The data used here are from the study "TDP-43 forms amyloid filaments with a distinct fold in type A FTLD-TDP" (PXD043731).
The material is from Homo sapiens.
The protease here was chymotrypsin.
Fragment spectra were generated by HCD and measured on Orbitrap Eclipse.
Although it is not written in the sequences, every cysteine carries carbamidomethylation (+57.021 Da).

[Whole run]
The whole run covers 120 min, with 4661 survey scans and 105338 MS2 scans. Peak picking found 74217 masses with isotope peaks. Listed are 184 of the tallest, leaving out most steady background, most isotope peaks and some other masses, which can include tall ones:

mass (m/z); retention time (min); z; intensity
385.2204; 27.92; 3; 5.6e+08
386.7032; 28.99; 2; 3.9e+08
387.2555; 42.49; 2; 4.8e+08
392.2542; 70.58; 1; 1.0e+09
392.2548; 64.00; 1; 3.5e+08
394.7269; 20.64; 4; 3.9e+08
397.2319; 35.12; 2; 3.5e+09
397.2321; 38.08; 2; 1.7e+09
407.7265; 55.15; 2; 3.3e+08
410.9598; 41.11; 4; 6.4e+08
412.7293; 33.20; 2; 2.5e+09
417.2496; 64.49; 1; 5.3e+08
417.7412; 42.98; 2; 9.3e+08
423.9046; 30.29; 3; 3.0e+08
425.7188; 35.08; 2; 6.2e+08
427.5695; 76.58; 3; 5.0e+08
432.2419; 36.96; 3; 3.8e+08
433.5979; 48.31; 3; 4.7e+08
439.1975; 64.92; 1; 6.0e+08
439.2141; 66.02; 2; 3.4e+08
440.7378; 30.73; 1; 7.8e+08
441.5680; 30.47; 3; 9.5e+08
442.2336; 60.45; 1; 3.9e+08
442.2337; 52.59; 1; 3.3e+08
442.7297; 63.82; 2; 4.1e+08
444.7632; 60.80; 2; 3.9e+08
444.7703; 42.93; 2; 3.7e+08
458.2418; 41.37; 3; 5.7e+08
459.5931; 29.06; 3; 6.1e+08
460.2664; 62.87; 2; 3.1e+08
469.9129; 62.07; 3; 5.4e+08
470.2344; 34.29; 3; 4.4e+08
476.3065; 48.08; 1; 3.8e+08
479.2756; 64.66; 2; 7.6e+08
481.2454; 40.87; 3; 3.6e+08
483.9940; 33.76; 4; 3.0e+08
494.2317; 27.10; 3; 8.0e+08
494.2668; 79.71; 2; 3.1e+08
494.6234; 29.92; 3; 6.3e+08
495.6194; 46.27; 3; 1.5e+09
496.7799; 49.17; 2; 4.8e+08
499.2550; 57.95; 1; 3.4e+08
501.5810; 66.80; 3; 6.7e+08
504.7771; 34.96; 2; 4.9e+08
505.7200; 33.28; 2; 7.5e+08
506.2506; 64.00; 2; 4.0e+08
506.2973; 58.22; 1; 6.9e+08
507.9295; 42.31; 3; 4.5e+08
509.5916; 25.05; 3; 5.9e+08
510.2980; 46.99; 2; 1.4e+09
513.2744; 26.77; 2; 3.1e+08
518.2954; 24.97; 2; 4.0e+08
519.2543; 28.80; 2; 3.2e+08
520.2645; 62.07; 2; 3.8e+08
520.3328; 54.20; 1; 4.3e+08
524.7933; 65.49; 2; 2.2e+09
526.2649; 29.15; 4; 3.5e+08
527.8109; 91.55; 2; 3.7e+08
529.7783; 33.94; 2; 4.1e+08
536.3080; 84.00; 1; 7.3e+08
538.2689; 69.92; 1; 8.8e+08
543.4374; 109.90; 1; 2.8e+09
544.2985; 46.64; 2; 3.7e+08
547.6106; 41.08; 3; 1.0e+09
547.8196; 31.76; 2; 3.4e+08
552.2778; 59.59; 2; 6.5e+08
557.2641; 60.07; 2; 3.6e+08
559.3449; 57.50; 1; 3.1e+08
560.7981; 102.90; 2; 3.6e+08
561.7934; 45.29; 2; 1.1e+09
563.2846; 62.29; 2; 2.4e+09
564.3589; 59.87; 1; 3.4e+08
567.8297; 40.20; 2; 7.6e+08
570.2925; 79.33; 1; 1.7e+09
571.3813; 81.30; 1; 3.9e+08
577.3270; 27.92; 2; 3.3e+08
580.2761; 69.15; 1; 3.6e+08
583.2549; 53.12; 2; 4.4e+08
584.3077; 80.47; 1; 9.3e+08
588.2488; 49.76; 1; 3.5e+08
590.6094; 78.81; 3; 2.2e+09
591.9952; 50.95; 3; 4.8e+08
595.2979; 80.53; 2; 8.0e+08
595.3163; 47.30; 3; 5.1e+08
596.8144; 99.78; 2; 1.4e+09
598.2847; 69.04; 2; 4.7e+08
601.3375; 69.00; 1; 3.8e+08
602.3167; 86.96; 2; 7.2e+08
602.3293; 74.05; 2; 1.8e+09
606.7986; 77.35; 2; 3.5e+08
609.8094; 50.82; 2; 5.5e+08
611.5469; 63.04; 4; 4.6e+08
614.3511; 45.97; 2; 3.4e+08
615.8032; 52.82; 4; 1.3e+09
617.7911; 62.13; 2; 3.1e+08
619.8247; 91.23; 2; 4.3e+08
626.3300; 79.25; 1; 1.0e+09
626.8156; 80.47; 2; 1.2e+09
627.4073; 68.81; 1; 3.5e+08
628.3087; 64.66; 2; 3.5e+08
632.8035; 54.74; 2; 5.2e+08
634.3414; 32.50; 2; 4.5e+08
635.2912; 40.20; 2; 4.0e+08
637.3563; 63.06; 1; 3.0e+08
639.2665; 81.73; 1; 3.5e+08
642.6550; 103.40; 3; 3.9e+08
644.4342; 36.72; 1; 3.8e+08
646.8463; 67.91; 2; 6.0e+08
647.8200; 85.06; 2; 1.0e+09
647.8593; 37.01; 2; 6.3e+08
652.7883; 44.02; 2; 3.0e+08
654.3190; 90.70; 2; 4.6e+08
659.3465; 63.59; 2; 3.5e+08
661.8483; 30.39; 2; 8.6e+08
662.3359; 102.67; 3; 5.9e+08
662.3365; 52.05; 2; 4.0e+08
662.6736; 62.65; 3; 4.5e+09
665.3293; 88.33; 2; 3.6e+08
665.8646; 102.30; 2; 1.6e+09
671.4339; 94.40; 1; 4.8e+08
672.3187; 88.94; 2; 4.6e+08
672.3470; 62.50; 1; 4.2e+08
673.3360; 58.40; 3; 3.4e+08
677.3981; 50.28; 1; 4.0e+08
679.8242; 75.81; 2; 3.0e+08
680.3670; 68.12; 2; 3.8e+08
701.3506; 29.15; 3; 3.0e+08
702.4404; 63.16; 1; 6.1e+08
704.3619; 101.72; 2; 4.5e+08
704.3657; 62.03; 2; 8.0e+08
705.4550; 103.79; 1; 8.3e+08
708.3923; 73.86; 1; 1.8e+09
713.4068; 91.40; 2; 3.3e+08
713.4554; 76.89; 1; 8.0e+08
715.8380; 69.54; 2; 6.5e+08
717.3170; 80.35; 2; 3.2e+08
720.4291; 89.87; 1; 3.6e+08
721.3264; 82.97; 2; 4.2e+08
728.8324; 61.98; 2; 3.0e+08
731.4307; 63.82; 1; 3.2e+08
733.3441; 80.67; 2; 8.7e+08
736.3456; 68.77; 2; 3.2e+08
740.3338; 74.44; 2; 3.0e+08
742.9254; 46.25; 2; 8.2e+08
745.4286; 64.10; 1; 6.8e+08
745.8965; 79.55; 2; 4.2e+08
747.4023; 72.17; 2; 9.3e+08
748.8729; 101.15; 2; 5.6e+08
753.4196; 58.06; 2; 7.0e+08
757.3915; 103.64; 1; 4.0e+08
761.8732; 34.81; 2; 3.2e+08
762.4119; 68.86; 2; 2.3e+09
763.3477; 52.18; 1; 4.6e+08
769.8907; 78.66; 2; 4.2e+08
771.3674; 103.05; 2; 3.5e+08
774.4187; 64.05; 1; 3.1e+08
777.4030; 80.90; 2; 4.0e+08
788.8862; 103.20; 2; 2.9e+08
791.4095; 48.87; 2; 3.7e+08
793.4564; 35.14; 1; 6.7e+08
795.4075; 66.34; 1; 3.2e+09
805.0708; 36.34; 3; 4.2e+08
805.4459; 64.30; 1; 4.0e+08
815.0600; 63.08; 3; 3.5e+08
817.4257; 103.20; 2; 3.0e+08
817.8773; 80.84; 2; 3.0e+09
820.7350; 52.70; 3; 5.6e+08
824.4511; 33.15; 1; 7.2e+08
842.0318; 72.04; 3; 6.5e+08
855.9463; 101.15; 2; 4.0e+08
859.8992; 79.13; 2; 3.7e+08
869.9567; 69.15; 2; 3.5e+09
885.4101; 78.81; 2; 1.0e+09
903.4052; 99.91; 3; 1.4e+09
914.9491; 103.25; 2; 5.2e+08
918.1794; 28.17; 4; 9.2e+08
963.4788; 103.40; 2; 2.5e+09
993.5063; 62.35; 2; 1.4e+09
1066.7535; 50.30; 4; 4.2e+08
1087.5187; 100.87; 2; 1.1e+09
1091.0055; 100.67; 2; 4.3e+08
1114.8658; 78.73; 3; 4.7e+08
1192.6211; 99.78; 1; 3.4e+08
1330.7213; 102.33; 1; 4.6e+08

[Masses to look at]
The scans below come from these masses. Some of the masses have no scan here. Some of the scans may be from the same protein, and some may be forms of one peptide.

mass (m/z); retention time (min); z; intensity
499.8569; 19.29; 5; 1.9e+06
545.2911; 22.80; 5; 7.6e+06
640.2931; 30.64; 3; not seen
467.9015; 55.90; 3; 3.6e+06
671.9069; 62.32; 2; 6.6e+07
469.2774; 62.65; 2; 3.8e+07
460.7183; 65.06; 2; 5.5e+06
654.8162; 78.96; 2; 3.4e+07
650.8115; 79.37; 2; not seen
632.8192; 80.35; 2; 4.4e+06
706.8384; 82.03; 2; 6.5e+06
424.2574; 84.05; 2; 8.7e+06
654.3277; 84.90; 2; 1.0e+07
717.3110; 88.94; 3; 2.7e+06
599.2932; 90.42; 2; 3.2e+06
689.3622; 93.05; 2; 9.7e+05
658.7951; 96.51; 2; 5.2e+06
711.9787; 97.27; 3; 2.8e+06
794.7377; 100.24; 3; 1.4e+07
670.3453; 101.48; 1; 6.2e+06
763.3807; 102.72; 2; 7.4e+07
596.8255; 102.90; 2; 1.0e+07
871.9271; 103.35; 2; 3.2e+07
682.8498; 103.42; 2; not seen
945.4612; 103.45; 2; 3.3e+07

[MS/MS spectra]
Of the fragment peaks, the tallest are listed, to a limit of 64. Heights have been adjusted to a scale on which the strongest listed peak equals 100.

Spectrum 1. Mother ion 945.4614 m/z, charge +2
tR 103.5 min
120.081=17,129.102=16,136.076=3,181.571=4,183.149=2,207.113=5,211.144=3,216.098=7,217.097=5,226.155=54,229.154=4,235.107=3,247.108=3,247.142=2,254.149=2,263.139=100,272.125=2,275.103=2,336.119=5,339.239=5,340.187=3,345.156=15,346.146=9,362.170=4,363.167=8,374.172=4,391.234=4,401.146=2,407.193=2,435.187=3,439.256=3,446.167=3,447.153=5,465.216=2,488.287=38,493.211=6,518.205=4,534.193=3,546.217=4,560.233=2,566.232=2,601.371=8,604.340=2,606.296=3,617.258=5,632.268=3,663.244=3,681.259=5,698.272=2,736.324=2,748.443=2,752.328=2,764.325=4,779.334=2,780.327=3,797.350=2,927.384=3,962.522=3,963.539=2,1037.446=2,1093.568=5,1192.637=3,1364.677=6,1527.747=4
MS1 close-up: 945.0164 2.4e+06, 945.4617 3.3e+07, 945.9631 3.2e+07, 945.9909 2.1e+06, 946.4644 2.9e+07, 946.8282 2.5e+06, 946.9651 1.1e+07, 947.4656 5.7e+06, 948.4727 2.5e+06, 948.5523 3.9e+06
Fragment annotation: 263.139: y(2), 391.234: y(3), 488.287: y(4), 601.371: y(5), 748.443: y(6), 962.522: y(8), 1093.568: y(9), 1192.637: y(10), 1364.677: y(12), 1527.747: y(13), 235.107: b(2), 363.167: b(3), 698.272: b(6), 797.350: b(7), 217.097: b(2)-H2O, 345.156: b(3)-H2O, 346.146: b(3)-NH3, 566.232: b(5)-NH3, 681.259: b(6)-NH3, 779.334: b(7)-H2O, 780.327: b(7)-NH3, 207.113: a(2), 183.149: int. IP-CO, 211.144: int. IP, 216.098: int. SQ, 226.155: int. PK, 247.142: int. VF, 272.125: int. GDV, 336.119: int. YGD, 339.239: int. IPK, 362.170: int. DVF, 435.187: int. YGDV, 493.211: int. MDVF, 120.081: imm(F), 136.076: imm(Y)
Suggested sequence: FSQYGDVMDVFIPKPF
Probability correct: 99%

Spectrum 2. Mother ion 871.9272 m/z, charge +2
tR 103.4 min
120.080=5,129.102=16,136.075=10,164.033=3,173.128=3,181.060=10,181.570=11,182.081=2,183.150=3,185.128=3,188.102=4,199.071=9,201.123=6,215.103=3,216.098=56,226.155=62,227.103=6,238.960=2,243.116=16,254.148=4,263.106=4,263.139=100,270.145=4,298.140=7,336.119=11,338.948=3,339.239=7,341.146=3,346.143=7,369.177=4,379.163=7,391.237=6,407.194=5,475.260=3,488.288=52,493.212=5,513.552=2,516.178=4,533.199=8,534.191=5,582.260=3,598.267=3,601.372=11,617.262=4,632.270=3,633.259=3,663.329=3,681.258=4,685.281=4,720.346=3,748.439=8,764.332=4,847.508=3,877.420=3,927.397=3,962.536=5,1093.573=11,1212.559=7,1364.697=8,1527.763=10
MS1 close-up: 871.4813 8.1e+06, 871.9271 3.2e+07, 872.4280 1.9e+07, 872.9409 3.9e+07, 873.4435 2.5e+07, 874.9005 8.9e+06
Compared with scan 1, this peptide measures about 147.07 Da lighter. Shared peaks include that scan's y(3), y(4), y(5), y(6), y(8), y(9), y(12) and y(13). Moved by the same mass: scan 1's b(3) to 216.098 (b(2) here).
Fragment annotation: 263.139: y(2), 391.237: y(3), 488.288: y(4), 601.372: y(5), 748.439: y(6), 847.508: y(7), 962.536: y(8), 1093.573: y(9), 1364.697: y(12), 1527.763: y(13), 216.098: b(2), 379.163: b(3), 199.071: b(2)-NH3, 533.199: b(5)-H2O, 534.191: b(5)-NH3, 632.270: b(6)-H2O, 633.259: b(6)-NH3, 188.102: a(2), 215.103: int. DV, 226.155: int. PK, 336.119: int. YGD, 339.239: int. IPK, 346.143: int. DVM, 493.212: int. MDVF, 120.080: imm(F), 136.075: imm(Y)
Suggested sequence: SQYGDVMDVFIPKPF
Probability correct: 99%

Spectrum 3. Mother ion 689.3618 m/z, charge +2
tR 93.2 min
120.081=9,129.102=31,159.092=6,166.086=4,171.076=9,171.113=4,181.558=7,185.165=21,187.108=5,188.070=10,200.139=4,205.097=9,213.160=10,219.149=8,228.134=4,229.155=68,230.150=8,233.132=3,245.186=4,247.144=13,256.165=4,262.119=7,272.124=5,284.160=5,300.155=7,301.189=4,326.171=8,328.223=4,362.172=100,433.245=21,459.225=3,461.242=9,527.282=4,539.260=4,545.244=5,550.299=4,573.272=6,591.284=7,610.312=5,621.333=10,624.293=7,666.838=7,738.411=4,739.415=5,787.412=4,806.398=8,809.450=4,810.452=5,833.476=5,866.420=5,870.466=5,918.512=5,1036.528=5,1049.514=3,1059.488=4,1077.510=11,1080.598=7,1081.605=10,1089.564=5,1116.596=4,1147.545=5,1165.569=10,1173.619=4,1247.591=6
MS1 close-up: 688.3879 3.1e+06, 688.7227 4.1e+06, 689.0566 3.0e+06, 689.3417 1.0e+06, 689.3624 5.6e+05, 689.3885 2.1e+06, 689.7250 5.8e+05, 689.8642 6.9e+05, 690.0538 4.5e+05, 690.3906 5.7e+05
Fragment annotation: 205.097: y(1), 262.119: y(2), 545.244: y(5), 866.420: y(8), 1036.528: y(10), 1165.569: y(11), 213.160: b(2), 833.476: b(8), 1116.596: b(11), 1173.619: b(12), 1147.545: y(11)-H2O, 185.165: a(2), 159.092: imm(W)
Suggested sequence: LVEGILHAPDAGW
Probability correct: 90%

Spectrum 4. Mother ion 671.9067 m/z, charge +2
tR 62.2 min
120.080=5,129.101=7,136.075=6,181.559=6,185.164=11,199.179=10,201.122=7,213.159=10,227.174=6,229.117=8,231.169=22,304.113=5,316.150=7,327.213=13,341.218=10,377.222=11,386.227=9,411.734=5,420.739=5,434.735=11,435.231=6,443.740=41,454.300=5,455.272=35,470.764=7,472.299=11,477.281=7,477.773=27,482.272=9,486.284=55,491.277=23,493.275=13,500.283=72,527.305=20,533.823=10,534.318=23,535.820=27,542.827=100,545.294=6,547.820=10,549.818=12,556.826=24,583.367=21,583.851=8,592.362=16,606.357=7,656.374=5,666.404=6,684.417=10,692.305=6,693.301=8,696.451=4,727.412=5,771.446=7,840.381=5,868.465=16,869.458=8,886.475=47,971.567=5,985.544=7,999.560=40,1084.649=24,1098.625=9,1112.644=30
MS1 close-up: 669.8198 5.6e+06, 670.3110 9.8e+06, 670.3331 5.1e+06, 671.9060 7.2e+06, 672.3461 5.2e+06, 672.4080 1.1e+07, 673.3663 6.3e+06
Fragment annotation: 231.169: y(2), 327.213: b(3), 455.272: b(4), 583.367: b(5), 684.417: b(6), 771.446: b(7), 386.227: b(7)++, 886.475: b(8), 443.740: b(8)++, 999.560: b(9), 500.283: b(9)++, 1112.644: b(10), 556.826: b(10)++, 606.357: b(11)++, 213.159: y(2)-H2O, 549.818: y(10)-NH3++, 666.404: b(6)-H2O, 377.222: b(7)-H2O++, 868.465: b(8)-H2O, 434.735: b(8)-H2O++, 435.231: b(8)-NH3++, 491.277: b(9)-H2O++, 547.820: b(10)-H2O++, 971.567: a(9), 1084.649: a(10), 199.179: int. LI-CO, 201.122: int. DL-CO, 227.174: int. LI, 229.117: int. DL, 304.113: int. TSD, 316.150: int. SDL
Suggested sequence: RAVQKTSDLIVL
Probability correct: 99%

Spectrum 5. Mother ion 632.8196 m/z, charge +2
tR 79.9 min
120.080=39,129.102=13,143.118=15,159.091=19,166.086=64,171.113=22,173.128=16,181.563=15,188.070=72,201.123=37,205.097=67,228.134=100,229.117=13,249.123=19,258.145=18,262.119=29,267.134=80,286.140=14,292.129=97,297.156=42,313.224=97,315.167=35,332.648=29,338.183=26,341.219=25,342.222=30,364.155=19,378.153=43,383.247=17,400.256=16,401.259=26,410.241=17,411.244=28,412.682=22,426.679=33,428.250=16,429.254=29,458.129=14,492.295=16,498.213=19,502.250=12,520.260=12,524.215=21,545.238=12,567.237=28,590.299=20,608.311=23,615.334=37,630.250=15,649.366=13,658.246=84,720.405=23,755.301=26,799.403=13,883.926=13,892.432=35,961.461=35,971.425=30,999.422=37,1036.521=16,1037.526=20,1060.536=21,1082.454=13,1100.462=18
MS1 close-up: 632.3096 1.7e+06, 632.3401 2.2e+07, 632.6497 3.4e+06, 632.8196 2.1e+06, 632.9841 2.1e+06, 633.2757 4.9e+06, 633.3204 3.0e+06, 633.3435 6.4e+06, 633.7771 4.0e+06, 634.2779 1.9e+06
Relative to scan 3, the neutral mass is about 113.08 Da lighter. Shared peaks include scan 3's y(1), y(2), y(5) and y(10). Shifted by that mass: that scan's b(8) to 720.405 (b(7) here), b(12) to 1060.536 (b(11) here).
Fragment annotation: 205.097: y(1), 262.119: y(2), 545.238: y(5), 1036.521: y(10), 229.117: b(2), 286.140: b(3), 649.366: b(6), 720.405: b(7), 1060.536: b(11), 201.123: a(2), 258.145: a(3), 159.091: imm(W), 1037.526: y(10) isotope
Suggested sequence: VEGILHAPDAGW
Probability correct: 90%
Apparently also in the isolation window: SIHCCPPFTF [z=2] - 166.086: y(1), 267.134: y(2), 338.183: b(3), 498.213: b(4), 608.311: y(5), 658.246: b(5), 755.301: b(6), 999.422: b(8), 1100.462: b(9)

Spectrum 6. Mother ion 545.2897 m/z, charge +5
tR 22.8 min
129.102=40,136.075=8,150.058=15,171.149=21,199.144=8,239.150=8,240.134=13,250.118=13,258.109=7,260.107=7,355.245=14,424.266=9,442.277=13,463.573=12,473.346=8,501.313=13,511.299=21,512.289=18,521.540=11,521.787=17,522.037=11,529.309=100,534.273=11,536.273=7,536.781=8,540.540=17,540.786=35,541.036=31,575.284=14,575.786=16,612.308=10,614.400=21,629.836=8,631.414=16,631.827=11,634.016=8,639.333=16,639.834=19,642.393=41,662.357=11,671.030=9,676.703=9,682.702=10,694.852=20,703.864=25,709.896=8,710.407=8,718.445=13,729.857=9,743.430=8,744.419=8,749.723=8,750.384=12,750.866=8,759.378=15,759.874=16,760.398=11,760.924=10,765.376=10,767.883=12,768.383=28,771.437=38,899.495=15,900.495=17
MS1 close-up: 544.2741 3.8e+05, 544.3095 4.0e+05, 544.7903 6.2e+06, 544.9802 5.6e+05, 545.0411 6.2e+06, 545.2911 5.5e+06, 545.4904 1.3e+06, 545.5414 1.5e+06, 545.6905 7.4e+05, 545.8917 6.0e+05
Fragment annotation: 473.346: y(4), 631.414: y(6), 718.445: y(7), 749.723: y(20)+++, 199.144: b(2), 129.102: y(1)-H2O, 171.149: a(2), 136.075: imm(Y)
Suggested sequence: VVNYPKDNKRKMDETDASSAVKVK
Probability correct: 60%

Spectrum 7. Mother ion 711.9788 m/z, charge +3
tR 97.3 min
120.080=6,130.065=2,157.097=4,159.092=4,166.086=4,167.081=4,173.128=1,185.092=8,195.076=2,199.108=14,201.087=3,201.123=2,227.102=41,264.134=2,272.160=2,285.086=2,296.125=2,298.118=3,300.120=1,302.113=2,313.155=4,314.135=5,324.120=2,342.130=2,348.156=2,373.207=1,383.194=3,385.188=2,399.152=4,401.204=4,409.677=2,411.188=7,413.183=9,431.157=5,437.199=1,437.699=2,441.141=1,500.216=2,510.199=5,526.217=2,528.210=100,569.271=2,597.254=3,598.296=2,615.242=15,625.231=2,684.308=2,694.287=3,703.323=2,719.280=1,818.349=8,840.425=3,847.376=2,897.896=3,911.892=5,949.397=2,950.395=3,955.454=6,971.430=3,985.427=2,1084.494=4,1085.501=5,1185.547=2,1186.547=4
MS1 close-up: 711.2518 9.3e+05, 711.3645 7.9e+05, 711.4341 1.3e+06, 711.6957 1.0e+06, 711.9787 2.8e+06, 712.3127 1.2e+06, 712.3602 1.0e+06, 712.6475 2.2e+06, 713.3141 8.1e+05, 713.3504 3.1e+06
Fragment annotation: 166.086: y(1), 313.155: y(2), 598.296: y(4), 840.425: y(6), 955.454: y(7), 1084.494: y(8), 1185.547: y(9), 157.097: b(2), 703.323: b(6), 818.349: b(7), 409.677: b(7)++, 949.397: b(8), 120.080: imm(F), 1085.501: y(8) isotope, 1186.547: y(9) isotope
Suggested sequence: VGRCTEDMTEDELREFF
Probability correct: 90%

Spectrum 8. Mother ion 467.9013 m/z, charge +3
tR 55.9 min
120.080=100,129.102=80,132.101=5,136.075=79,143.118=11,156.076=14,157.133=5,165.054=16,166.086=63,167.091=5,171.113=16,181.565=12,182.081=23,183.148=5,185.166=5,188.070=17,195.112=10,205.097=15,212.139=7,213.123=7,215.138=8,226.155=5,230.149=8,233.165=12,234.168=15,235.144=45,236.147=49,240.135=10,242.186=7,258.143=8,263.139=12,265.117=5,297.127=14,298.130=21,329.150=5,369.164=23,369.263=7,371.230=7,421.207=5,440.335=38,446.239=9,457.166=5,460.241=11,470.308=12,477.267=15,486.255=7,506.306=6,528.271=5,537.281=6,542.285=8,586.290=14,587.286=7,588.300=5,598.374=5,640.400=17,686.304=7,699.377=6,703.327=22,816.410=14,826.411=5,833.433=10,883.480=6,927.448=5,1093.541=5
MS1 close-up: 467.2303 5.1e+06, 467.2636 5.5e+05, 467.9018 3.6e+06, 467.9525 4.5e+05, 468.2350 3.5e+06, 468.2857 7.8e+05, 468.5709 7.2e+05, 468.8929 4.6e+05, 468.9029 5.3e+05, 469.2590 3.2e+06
Fragment annotation: 166.086: y(1), 329.150: y(2), 586.290: y(4), 699.377: y(5), 230.149: b(2), 460.241: b(4), 588.300: b(5), 703.327: b(6), 816.410: b(7), 537.281: b(9)++, 212.139: b(2)-H2O, 213.123: b(2)-NH3, 686.304: b(6)-NH3, 528.271: b(9)-H2O++, 371.230: int. LKE, 421.207: int. KEY, 486.255: int. DLKE, 120.080: imm(F), 136.075: imm(Y), 167.091: y(1) isotope
Suggested sequence: KTTEQDLKEYF
Probability correct: 99%

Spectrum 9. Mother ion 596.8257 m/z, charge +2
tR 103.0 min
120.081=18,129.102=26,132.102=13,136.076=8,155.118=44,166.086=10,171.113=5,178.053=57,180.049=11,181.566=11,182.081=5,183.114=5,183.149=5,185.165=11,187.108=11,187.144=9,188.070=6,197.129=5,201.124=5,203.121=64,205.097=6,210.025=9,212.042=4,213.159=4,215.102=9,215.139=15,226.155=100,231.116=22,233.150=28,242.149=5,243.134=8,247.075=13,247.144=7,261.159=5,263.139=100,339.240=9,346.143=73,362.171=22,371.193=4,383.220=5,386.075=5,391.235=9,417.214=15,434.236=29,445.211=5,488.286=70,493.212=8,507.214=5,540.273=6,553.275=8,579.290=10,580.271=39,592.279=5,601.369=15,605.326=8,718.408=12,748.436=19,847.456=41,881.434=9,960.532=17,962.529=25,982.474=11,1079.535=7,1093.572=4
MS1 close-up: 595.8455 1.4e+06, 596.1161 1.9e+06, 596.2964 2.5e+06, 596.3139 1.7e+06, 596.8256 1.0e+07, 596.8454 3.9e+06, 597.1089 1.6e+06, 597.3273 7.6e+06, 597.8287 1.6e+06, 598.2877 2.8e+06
Against scan 2, the neutral mass is about 550.20 Da lighter. Shared peaks include scan 2's y(2), y(3), y(4), y(5), y(6), y(8) and y(9).
Fragment annotation: 166.086: y(1), 263.139: y(2), 391.235: y(3), 488.286: y(4), 601.369: y(5), 748.436: y(6), 962.529: y(8), 1093.572: y(9), 231.116: b(2), 346.143: b(3), 445.211: b(4), 592.279: b(5), 203.121: a(2), 417.214: a(4), 339.240: int. IPK, 362.171: int. DVF, 493.212: int. MDVF, 120.081: imm(F)
Suggested sequence: VMDVFIPKPF
Probability correct: 99%

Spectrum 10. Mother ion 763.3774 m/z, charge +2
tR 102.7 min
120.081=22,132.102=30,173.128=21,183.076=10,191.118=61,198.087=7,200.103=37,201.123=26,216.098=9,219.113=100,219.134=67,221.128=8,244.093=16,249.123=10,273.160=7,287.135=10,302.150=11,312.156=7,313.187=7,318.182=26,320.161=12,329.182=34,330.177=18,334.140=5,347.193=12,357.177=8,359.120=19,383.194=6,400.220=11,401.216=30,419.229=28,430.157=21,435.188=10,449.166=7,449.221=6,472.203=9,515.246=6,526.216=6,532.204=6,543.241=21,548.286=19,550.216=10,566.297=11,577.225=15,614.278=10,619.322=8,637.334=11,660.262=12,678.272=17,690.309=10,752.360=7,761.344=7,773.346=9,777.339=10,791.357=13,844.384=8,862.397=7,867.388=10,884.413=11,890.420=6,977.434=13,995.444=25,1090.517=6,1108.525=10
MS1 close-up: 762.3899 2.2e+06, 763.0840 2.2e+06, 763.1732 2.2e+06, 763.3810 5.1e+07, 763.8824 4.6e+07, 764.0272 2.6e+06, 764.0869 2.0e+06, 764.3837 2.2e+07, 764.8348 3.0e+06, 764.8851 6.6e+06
Fragment annotation: 132.102: y(1), 219.134: y(2), 347.193: y(3), 219.113: b(2), 318.182: b(3), 419.229: b(4), 566.297: b(5), 637.334: b(6), 752.360: b(7), 867.388: b(8), 995.444: b(9), 1108.525: b(10), 201.123: y(2)-H2O, 329.182: y(3)-H2O, 400.220: y(4)-H2O, 401.216: b(4)-H2O, 548.286: b(5)-H2O, 619.322: b(6)-H2O, 977.434: b(9)-H2O, 1090.517: b(10)-H2O, 191.118: a(2), 198.087: int. QS-H2O, 200.103: int. AQ, 216.098: int. QS, 221.128: int. TF-CO, 244.093: int. DQ, 249.123: int. TF, 287.135: int. AQS, 302.150: int. TFA-H2O, 313.187: int. QIA, 320.161: int. TFA, 334.140: int. FAD, 357.177: int. DQI, 359.120: int. DDQ, 430.157: int. ADDQ, 435.188: int. TFAD, 449.166: int. FADD, 472.203: int. DDQI, 120.081: imm(F)
Suggested sequence: AFVTFADDQIAQSL
Probability correct: 99%

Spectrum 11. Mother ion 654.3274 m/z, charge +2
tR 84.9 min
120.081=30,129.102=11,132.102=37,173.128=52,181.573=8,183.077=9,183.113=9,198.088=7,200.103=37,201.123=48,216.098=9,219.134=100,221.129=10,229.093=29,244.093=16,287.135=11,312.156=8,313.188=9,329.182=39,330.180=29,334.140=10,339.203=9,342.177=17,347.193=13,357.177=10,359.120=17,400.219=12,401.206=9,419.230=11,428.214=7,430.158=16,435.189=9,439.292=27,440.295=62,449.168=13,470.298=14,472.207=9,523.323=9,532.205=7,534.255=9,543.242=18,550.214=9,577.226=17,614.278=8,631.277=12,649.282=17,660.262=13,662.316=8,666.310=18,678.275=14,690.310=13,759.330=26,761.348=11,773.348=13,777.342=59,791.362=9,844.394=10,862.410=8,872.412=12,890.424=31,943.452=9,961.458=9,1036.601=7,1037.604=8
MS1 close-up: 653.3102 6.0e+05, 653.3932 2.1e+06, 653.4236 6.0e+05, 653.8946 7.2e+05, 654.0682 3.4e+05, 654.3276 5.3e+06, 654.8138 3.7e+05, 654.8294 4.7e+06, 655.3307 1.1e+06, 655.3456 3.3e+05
Against scan 10, the neutral mass is about 218.10 Da lighter. The peaks in common include that scan's y(1), y(2) and y(3). Shifted by that mass: that scan's b(4) to 201.123 (b(2) here), b(6) to 419.230 (b(4) here), b(7) to 534.255 (b(5) here), b(8) to 649.282 (b(6) here), b(9) to 777.342 (b(7) here).
Fragment annotation: 132.102: y(1), 219.134: y(2), 347.193: y(3), 201.123: b(2), 419.230: b(4), 534.255: b(5), 649.282: b(6), 777.342: b(7), 890.424: b(8), 961.458: b(9), 329.182: y(3)-H2O, 400.219: y(4)-H2O, 401.206: y(4)-NH3, 183.113: b(2)-H2O, 330.180: b(3)-H2O, 631.277: b(6)-H2O, 759.330: b(7)-H2O, 872.412: b(8)-H2O, 943.452: b(9)-H2O, 173.128: a(2), 198.088: int. QS-H2O, 200.103: int. AQ, 216.098: int. QS, 244.093: int. DQ, 287.135: int. AQS, 313.188: int. QIA, 334.140: int. FAD, 357.177: int. DQI, 359.120: int. DDQ, 428.214: int. DQIA, 430.158: int. ADDQ, 435.189: int. TFAD, 449.168: int. FADD, 472.207: int. DDQI, 120.081: imm(F)
Suggested sequence: VTFADDQIAQSL
Probability correct: 99%

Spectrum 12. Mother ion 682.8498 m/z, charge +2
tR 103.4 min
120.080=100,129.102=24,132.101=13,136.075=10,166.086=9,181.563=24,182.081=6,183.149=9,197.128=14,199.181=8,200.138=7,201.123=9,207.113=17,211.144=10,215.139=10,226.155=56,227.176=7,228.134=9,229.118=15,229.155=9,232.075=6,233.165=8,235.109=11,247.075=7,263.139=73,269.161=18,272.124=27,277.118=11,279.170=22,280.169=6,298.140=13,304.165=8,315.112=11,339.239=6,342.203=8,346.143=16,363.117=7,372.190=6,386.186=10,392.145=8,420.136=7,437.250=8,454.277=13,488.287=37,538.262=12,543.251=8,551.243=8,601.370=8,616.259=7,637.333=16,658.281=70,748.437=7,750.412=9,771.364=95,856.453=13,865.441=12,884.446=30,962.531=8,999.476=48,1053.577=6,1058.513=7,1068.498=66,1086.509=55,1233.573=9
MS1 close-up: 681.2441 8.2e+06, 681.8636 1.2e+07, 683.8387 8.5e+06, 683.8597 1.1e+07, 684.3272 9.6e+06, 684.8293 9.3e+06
Relative to scan 9, the neutral mass is about 172.05 Da heavier. The peaks in common include that scan's y(1), y(2), y(4), y(5), y(6) and y(8).
Fragment annotation: 166.086: y(1), 263.139: y(2), 488.287: y(4), 601.370: y(5), 748.437: y(6), 962.531: y(8), 272.124: b(3), 339.239: int. IPK, 346.143: int. DVM, 120.080: imm(F)
Suggested sequence: GDVMDVFIPKPF
Probability correct: 99%

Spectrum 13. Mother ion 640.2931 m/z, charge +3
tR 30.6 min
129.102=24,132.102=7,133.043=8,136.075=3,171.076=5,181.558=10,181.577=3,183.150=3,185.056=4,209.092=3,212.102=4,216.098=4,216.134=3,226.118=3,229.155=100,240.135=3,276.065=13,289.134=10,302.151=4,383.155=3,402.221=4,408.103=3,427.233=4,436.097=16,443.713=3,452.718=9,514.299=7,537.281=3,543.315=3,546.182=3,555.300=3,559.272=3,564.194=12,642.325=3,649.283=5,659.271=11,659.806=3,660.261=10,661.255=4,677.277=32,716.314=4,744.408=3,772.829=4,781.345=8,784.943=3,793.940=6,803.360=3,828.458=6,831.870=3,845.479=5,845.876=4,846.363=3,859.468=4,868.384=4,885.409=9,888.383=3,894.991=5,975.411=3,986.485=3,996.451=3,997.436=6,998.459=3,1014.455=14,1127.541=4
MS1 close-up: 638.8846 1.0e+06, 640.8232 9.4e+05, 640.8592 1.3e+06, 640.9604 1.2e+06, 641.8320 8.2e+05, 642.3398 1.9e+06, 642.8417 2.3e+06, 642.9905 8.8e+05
Fragment annotation: 132.102: y(1), 229.155: y(2), 276.065: b(2), 436.097: b(3), 564.194: b(4), 677.277: b(5), 888.383: b(7), 975.411: b(8), 659.806: b(11)++, 781.345: b(13)++, 845.876: b(14)++, 1014.455: y(9)-NH3, 1127.541: y(10)-H2O, 546.182: b(4)-H2O, 659.271: b(5)-H2O, 660.261: b(5)-NH3, 772.829: b(13)-NH3++, 133.043: a(1), 408.103: a(3), 649.283: a(5), 212.102: int. PN, 216.098: int. QS, 216.134: int. SK, 289.134: int. CK, 402.221: int. CKL, 427.233: int. PNSK, 642.325: int. PNSKQS
Suggested sequence: CDCKLPNSKQSQDEPL
Probability correct: 99%

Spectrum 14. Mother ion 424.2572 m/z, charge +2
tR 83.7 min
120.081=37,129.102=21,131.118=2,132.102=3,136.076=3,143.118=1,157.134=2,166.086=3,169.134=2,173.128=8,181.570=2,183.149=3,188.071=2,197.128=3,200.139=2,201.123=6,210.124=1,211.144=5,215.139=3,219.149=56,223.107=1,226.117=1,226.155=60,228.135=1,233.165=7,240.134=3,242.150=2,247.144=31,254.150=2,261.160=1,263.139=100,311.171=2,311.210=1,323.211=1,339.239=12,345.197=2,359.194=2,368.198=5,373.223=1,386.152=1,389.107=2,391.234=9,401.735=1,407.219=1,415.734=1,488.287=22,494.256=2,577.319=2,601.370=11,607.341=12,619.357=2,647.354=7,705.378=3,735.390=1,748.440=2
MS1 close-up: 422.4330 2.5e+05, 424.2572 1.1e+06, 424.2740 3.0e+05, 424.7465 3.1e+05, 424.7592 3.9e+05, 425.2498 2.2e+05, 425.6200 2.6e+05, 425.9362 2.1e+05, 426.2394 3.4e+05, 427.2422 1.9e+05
Relative to scan 9, this peptide measures about 345.14 Da lighter. Shared peaks include scan 9's y(1), y(2), y(3), y(4), y(5) and y(6). Moved by the same mass: scan 9's b(5) to 247.144 (b(2) here).
Fragment annotation: 166.086: y(1), 263.139: y(2), 391.234: y(3), 488.287: y(4), 601.370: y(5), 748.440: y(6), 247.144: b(2), 373.223: y(3)-H2O, 219.149: a(2), 183.149: int. IP-CO, 211.144: int. IP, 226.155: int. PK, 233.165: int. FI-CO, 261.160: int. FI, 323.211: int. PKP, 339.239: int. IPK, 120.081: imm(F)
Suggested sequence: VFIPKPF
Probability correct: 99%

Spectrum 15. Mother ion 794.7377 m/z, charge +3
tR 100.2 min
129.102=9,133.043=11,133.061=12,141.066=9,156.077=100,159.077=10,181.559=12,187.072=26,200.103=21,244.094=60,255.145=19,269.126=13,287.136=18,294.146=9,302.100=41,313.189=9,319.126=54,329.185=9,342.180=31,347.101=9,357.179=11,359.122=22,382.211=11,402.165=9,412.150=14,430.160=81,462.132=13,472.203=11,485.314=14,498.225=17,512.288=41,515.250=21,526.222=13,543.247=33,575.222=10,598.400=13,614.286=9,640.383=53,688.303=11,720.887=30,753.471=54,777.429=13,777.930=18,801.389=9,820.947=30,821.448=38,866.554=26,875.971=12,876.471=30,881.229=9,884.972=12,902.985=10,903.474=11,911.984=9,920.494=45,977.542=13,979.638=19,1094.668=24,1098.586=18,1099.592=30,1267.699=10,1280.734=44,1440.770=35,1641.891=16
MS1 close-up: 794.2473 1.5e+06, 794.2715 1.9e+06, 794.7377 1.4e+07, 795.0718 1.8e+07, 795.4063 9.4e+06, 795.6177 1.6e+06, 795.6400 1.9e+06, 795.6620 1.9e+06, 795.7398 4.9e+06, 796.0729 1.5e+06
Fragment annotation: 156.077: y(1), 255.145: y(2), 342.180: y(3), 512.288: y(5), 640.383: y(6), 753.471: y(7), 866.554: y(8), 979.638: y(9), 1094.668: y(10), 1280.734: y(12), 1440.770: y(13), 720.887: y(13)++, 777.429: y(14)++, 820.947: y(15)++, 884.972: y(16)++, 920.494: y(17)++, 1098.586: y(20)++, 187.072: b(2), 302.100: b(3), 430.160: b(4), 543.247: b(5), 614.286: b(6), 875.971: y(16)-H2O++, 876.471: y(16)-NH3++, 911.984: y(17)-NH3++, 412.150: b(4)-H2O, 526.222: b(5)-NH3, 159.077: a(2), 402.165: a(4), 515.250: a(5), 200.103: int. AQ, 244.094: int. DQ, 269.126: int. AQS-H2O, 287.136: int. AQS, 313.189: int. QIA, 329.185: int. QSL, 357.179: int. DQI, 359.122: int. DDQ, 462.132: int. CGED, 133.043: imm(C(cam)), 777.930: y(14)++ isotope, 821.448: y(15)++ isotope
Suggested sequence: ADDQIAQSLCGEDLIIKGISVH
Probability correct: 99%

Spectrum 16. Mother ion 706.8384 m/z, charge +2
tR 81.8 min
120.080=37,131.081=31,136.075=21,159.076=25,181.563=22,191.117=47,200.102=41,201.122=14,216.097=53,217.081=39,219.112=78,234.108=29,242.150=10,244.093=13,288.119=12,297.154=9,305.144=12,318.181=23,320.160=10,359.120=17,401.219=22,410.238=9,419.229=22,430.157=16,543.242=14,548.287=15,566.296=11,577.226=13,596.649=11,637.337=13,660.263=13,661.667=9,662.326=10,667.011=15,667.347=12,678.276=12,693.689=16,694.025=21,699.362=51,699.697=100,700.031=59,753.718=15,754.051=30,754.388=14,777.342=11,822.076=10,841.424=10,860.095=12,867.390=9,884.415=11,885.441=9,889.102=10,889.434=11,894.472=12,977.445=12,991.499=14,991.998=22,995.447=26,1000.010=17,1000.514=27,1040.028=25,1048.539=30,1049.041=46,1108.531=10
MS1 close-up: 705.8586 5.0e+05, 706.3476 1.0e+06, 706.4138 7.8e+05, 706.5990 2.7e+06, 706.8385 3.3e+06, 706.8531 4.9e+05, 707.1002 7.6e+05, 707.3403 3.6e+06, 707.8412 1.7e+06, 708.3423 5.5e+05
Relative to scan 10, the neutral mass is about 113.08 Da lighter. Shared peaks include that scan's b(2), b(3), b(4), b(5), b(6), b(8), b(9) and b(10). Shifted by that mass: scan 10's y(3) to 234.108 (y(2) here).
Fragment annotation: 234.108: y(2), 305.144: y(3), 219.112: b(2), 318.181: b(3), 419.229: b(4), 566.296: b(5), 637.337: b(6), 867.390: b(8), 995.447: b(9), 1108.531: b(10), 216.097: y(2)-H2O, 217.081: y(2)-NH3, 288.119: y(3)-NH3, 401.219: b(4)-H2O, 548.287: b(5)-H2O, 977.445: b(9)-H2O, 191.117: a(2), 320.160: int. TFA, 359.120: int. DDQ, 430.157: int. ADDQ, 120.080: imm(F)
Suggested sequence: AFVTFADDQIAQS
Probability correct: 99%

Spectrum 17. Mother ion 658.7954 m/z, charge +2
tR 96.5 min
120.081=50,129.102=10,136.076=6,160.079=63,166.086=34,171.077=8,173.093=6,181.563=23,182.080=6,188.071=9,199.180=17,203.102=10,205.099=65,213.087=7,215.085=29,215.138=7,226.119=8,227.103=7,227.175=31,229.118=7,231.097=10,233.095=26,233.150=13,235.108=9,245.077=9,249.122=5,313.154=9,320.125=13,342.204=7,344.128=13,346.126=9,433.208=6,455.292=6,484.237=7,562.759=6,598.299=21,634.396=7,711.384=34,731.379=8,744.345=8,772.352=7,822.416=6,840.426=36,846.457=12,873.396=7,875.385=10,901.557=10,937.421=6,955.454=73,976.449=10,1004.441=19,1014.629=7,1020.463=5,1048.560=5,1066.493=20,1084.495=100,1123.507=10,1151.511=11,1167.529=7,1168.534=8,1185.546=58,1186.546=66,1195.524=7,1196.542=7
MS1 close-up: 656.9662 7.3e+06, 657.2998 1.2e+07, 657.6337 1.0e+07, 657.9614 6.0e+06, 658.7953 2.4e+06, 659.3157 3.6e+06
Against scan 7, this peptide measures about 817.34 Da lighter. Recurring here: scan 7's y(1), y(2), y(4), y(6), y(7), y(8) and y(9).
Fragment annotation: 166.086: y(1), 313.154: y(2), 598.299: y(4), 711.384: y(5), 840.426: y(6), 955.454: y(7), 1084.495: y(8), 1185.546: y(9), 233.095: b(2), 875.385: b(7), 1004.441: b(8), 1151.511: b(9), 822.416: y(6)-H2O, 1066.493: y(8)-H2O, 1167.529: y(9)-H2O, 215.085: b(2)-H2O, 344.128: b(3)-H2O, 205.099: a(2), 1123.507: a(9), 203.102: int. TE-CO, 213.087: int. TE-H2O, 231.097: int. TE, 245.077: int. ED, 346.126: int. TED, 120.081: imm(F), 1168.534: y(9)-H2O isotope, 1186.546: y(9) isotope
Suggested sequence: MTEDELREFF
Probability correct: 99%

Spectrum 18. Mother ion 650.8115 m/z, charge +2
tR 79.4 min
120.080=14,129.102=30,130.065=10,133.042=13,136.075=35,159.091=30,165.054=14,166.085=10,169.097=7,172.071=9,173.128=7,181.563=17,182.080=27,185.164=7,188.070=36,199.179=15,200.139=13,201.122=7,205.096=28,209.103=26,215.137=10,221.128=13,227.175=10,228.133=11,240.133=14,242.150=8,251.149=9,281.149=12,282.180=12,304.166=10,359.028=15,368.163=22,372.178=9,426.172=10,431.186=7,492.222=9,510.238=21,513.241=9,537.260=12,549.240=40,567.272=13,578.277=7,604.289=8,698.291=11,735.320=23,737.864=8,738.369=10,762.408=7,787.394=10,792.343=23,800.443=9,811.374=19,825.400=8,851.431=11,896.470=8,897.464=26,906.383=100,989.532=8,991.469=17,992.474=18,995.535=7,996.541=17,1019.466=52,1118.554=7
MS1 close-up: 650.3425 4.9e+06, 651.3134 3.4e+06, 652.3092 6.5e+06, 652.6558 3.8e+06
Fragment annotation: 182.080: y(1), 281.149: y(2), 209.103: b(2), 492.222: b(5), 549.240: b(6), 735.320: b(7), 368.163: b(7)++, 792.343: b(8), 906.383: b(9), 1019.466: b(10), 510.238: b(10)++, 991.469: a(10), 169.097: int. AP, 172.071: int. GN, 200.139: int. NL-CO, 228.133: int. NL, 136.075: imm(Y), 159.091: imm(W), 992.474: a(10) isotope
Suggested sequence: HAPDAGWGNLVY via the M+1 peak
Probability correct: 99%

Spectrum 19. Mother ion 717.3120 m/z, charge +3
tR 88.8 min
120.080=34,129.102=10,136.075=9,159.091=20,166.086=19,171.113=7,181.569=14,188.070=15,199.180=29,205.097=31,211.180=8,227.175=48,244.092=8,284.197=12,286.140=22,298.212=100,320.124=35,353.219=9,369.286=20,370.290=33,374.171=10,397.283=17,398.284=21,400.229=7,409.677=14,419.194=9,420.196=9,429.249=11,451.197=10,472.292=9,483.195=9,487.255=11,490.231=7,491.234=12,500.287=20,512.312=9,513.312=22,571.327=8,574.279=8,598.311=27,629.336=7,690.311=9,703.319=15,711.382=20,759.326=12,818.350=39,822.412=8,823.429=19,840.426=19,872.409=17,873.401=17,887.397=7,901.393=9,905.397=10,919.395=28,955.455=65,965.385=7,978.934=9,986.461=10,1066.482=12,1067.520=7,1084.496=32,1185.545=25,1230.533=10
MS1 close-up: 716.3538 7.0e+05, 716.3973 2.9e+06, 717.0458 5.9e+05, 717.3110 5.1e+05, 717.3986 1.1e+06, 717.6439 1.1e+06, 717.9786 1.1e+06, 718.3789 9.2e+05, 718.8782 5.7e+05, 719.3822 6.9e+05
Compared with scan 7, this peptide measures about 16.00 Da heavier. Shared peaks include that scan's b(6), b(7), b(7)++, y(1), y(6), y(7), y(8) and y(9). Shifted by that mass: scan 7's b(8) to 965.385.
Fragment annotation: 166.086: y(1), 711.382: y(5), 840.426: y(6), 955.455: y(7), 1084.496: y(8), 1185.545: y(9), 574.279: b(5), 703.319: b(6), 818.350: b(7), 409.677: b(7)++, 965.385: b(8), 483.195: b(8)++, 919.395: b(15)++, 822.412: y(6)-H2O, 1066.482: y(8)-H2O, 129.102: a(2), 120.080: imm(F)
Suggested sequence: VGRCTEDM(ox)TEDELREFF
Probability correct: 99%

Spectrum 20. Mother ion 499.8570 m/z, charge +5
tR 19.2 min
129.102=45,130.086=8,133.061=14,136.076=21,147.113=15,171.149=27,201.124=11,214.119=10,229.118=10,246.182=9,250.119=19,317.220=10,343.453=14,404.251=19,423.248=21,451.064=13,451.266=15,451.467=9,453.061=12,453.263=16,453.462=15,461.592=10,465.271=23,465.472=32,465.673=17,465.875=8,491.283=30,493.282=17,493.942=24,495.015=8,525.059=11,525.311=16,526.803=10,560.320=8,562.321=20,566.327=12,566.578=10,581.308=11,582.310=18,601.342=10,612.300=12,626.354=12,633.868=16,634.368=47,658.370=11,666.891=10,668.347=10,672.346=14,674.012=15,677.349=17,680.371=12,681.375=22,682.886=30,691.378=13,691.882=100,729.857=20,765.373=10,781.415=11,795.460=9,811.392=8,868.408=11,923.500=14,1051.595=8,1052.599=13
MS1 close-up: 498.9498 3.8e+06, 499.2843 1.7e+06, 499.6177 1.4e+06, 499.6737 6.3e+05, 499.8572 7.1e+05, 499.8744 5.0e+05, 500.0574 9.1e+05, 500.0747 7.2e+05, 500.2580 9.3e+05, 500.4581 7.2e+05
Fragment annotation: 147.113: y(1), 246.182: y(2), 317.220: y(3), 404.251: y(4), 491.283: y(5), 562.321: y(6), 677.349: y(7), 674.012: y(18)+++, 129.102: y(1)-H2O, 130.086: y(1)-NH3, 171.149: a(2), 136.076: imm(Y)
Suggested sequence: VVNYPKDNKRKMDETDASSAVK
Probability correct: 90%

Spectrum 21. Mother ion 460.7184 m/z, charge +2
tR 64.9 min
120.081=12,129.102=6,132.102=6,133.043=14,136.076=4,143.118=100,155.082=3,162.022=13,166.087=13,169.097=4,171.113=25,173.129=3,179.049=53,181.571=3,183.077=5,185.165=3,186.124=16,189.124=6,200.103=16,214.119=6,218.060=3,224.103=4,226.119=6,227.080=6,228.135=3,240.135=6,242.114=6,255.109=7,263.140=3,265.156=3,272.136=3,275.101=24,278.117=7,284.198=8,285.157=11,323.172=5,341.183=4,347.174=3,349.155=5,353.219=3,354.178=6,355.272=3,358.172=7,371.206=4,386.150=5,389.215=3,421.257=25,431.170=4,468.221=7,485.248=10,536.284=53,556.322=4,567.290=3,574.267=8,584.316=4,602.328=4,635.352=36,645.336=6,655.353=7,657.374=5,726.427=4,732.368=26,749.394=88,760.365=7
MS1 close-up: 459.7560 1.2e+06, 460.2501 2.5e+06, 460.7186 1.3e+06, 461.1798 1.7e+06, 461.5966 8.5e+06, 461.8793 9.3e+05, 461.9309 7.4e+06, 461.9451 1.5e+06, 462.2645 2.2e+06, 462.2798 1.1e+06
Fragment annotation: 132.102: y(1), 189.124: y(2), 349.155: y(3), 574.267: y(6), 200.103: b(2), 347.174: b(3), 171.113: y(2)-H2O, 183.077: b(2)-NH3, 120.081: imm(F), 133.043: imm(C(cam))
Suggested sequence: AQFPGACGL
Probability correct: 75%

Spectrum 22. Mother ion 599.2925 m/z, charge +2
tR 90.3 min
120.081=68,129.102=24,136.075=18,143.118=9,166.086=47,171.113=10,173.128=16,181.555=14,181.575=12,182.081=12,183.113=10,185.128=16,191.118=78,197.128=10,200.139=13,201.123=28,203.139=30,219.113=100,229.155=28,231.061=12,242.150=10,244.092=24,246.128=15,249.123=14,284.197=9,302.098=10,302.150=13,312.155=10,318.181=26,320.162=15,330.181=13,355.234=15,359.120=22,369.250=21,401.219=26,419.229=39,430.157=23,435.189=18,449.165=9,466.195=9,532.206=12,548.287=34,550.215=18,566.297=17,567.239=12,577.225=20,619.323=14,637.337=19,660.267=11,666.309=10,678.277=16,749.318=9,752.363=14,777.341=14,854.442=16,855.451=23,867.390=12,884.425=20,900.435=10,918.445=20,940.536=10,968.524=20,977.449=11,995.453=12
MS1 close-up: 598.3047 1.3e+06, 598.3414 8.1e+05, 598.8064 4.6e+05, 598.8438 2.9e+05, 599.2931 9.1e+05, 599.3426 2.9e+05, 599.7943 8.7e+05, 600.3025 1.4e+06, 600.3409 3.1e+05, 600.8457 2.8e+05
Relative to scan 16, this peptide measures about 215.09 Da lighter. Shared peaks include scan 16's b(2), b(3), b(4), b(5), b(6), b(8) and b(9).
Fragment annotation: 203.139: y(2), 219.113: b(2), 318.181: b(3), 419.229: b(4), 566.297: b(5), 637.337: b(6), 752.363: b(7), 867.390: b(8), 995.453: b(9), 185.128: y(2)-H2O, 401.219: b(4)-H2O, 548.287: b(5)-H2O, 619.323: b(6)-H2O, 191.118: a(2), 302.098: int. ADD, 302.150: int. TFA-H2O, 320.162: int. TFA, 359.120: int. DDQ, 430.157: int. ADDQ, 435.189: int. TFAD, 449.165: int. FADD, 120.081: imm(F)
Suggested sequence: AFVTFADDQIA
Probability correct: 99%

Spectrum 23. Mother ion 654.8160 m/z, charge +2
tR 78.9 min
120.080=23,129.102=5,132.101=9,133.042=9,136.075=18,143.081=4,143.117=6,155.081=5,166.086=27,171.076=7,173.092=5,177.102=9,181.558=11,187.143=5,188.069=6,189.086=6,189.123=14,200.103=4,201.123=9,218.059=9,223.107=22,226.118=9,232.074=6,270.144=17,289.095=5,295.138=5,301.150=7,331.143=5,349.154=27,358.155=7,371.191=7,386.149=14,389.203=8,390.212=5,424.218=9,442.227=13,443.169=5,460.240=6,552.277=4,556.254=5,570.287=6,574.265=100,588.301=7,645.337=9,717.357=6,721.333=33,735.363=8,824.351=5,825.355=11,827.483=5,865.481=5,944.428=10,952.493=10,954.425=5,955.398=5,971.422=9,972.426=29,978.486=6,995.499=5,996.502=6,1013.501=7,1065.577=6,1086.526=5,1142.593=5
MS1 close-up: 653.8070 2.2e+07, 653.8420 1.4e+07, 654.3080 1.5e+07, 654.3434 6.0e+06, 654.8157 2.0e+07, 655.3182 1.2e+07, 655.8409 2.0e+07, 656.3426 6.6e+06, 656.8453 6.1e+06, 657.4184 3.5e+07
Fragment annotation: 132.101: y(1), 189.123: y(2), 349.154: y(3), 574.265: y(6), 721.333: y(7), 189.086: b(2), 389.203: b(4), 460.240: b(5), 588.301: b(6), 735.363: b(7), 331.143: y(3)-H2O, 171.076: b(2)-H2O, 270.144: b(3)-H2O, 371.191: b(4)-H2O, 442.227: b(5)-H2O, 570.287: b(6)-H2O, 717.357: b(7)-H2O, 155.081: int. PG, 173.092: int. TA, 200.103: int. AQ, 201.123: int. TV, 218.059: int. CG, 226.118: int. PGA, 232.074: int. AC, 289.095: int. GAC, 301.150: int. TAQ, 386.149: int. PGAC, 443.169: int. PGACG, 120.080: imm(F), 133.042: imm(C(cam))
Suggested sequence: STVTAQFPGACGL
Probability correct: 99%

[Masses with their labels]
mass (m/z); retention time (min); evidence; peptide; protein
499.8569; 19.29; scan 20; VVNYPKDNKRKMDETDASSAVK; TARDBP
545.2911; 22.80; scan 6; VVNYPKDNKRKMDETDASSAVKVK (uncertain); TARDBP, if the peptide is right
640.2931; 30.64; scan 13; CDCKLPNSKQSQDEPL; TARDBP
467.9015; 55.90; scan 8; KTTEQDLKEYF; TARDBP
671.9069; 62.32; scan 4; RAVQKTSDLIVL; TARDBP
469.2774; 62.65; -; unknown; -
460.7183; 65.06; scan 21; AQFPGACGL (uncertain); TARDBP, if the peptide is right
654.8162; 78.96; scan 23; STVTAQFPGACGL; TARDBP
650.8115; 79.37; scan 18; HAPDAGWGNLVY via the M+1 peak; TARDBP
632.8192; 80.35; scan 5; VEGILHAPDAGW; TARDBP
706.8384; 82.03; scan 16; AFVTFADDQIAQS; TARDBP
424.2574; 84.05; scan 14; VFIPKPF; TARDBP
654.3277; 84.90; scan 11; VTFADDQIAQSL; TARDBP
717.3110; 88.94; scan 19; VGRCTEDM(ox)TEDELREFF; TARDBP
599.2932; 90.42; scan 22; AFVTFADDQIA; TARDBP
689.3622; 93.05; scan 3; LVEGILHAPDAGW; TARDBP
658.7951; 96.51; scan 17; MTEDELREFF; TARDBP
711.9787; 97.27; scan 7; VGRCTEDMTEDELREFF; TARDBP
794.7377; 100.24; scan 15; ADDQIAQSLCGEDLIIKGISVH; TARDBP
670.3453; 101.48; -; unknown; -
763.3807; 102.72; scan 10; AFVTFADDQIAQSL; TARDBP
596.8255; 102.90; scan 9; VMDVFIPKPF; TARDBP
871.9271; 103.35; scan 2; SQYGDVMDVFIPKPF; TARDBP
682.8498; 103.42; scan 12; GDVMDVFIPKPF; TARDBP
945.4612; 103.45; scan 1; FSQYGDVMDVFIPKPF; TARDBP

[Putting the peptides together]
- Scans 1, 2, 3, 4, 5, 7, 8, 9, 10, 11, 12, 13, 14, 15, 16, 17, 18, 19, 20, 22 and 23: 20 peptides of TAR DNA-binding protein 43 (TARDBP, Q13148). These scans cover residues 29-41, 56-95, 98-109, 114-124, 173-188, 195-226 and 230-256 of its 414 residues. Scans 6 and 21 may belong here too.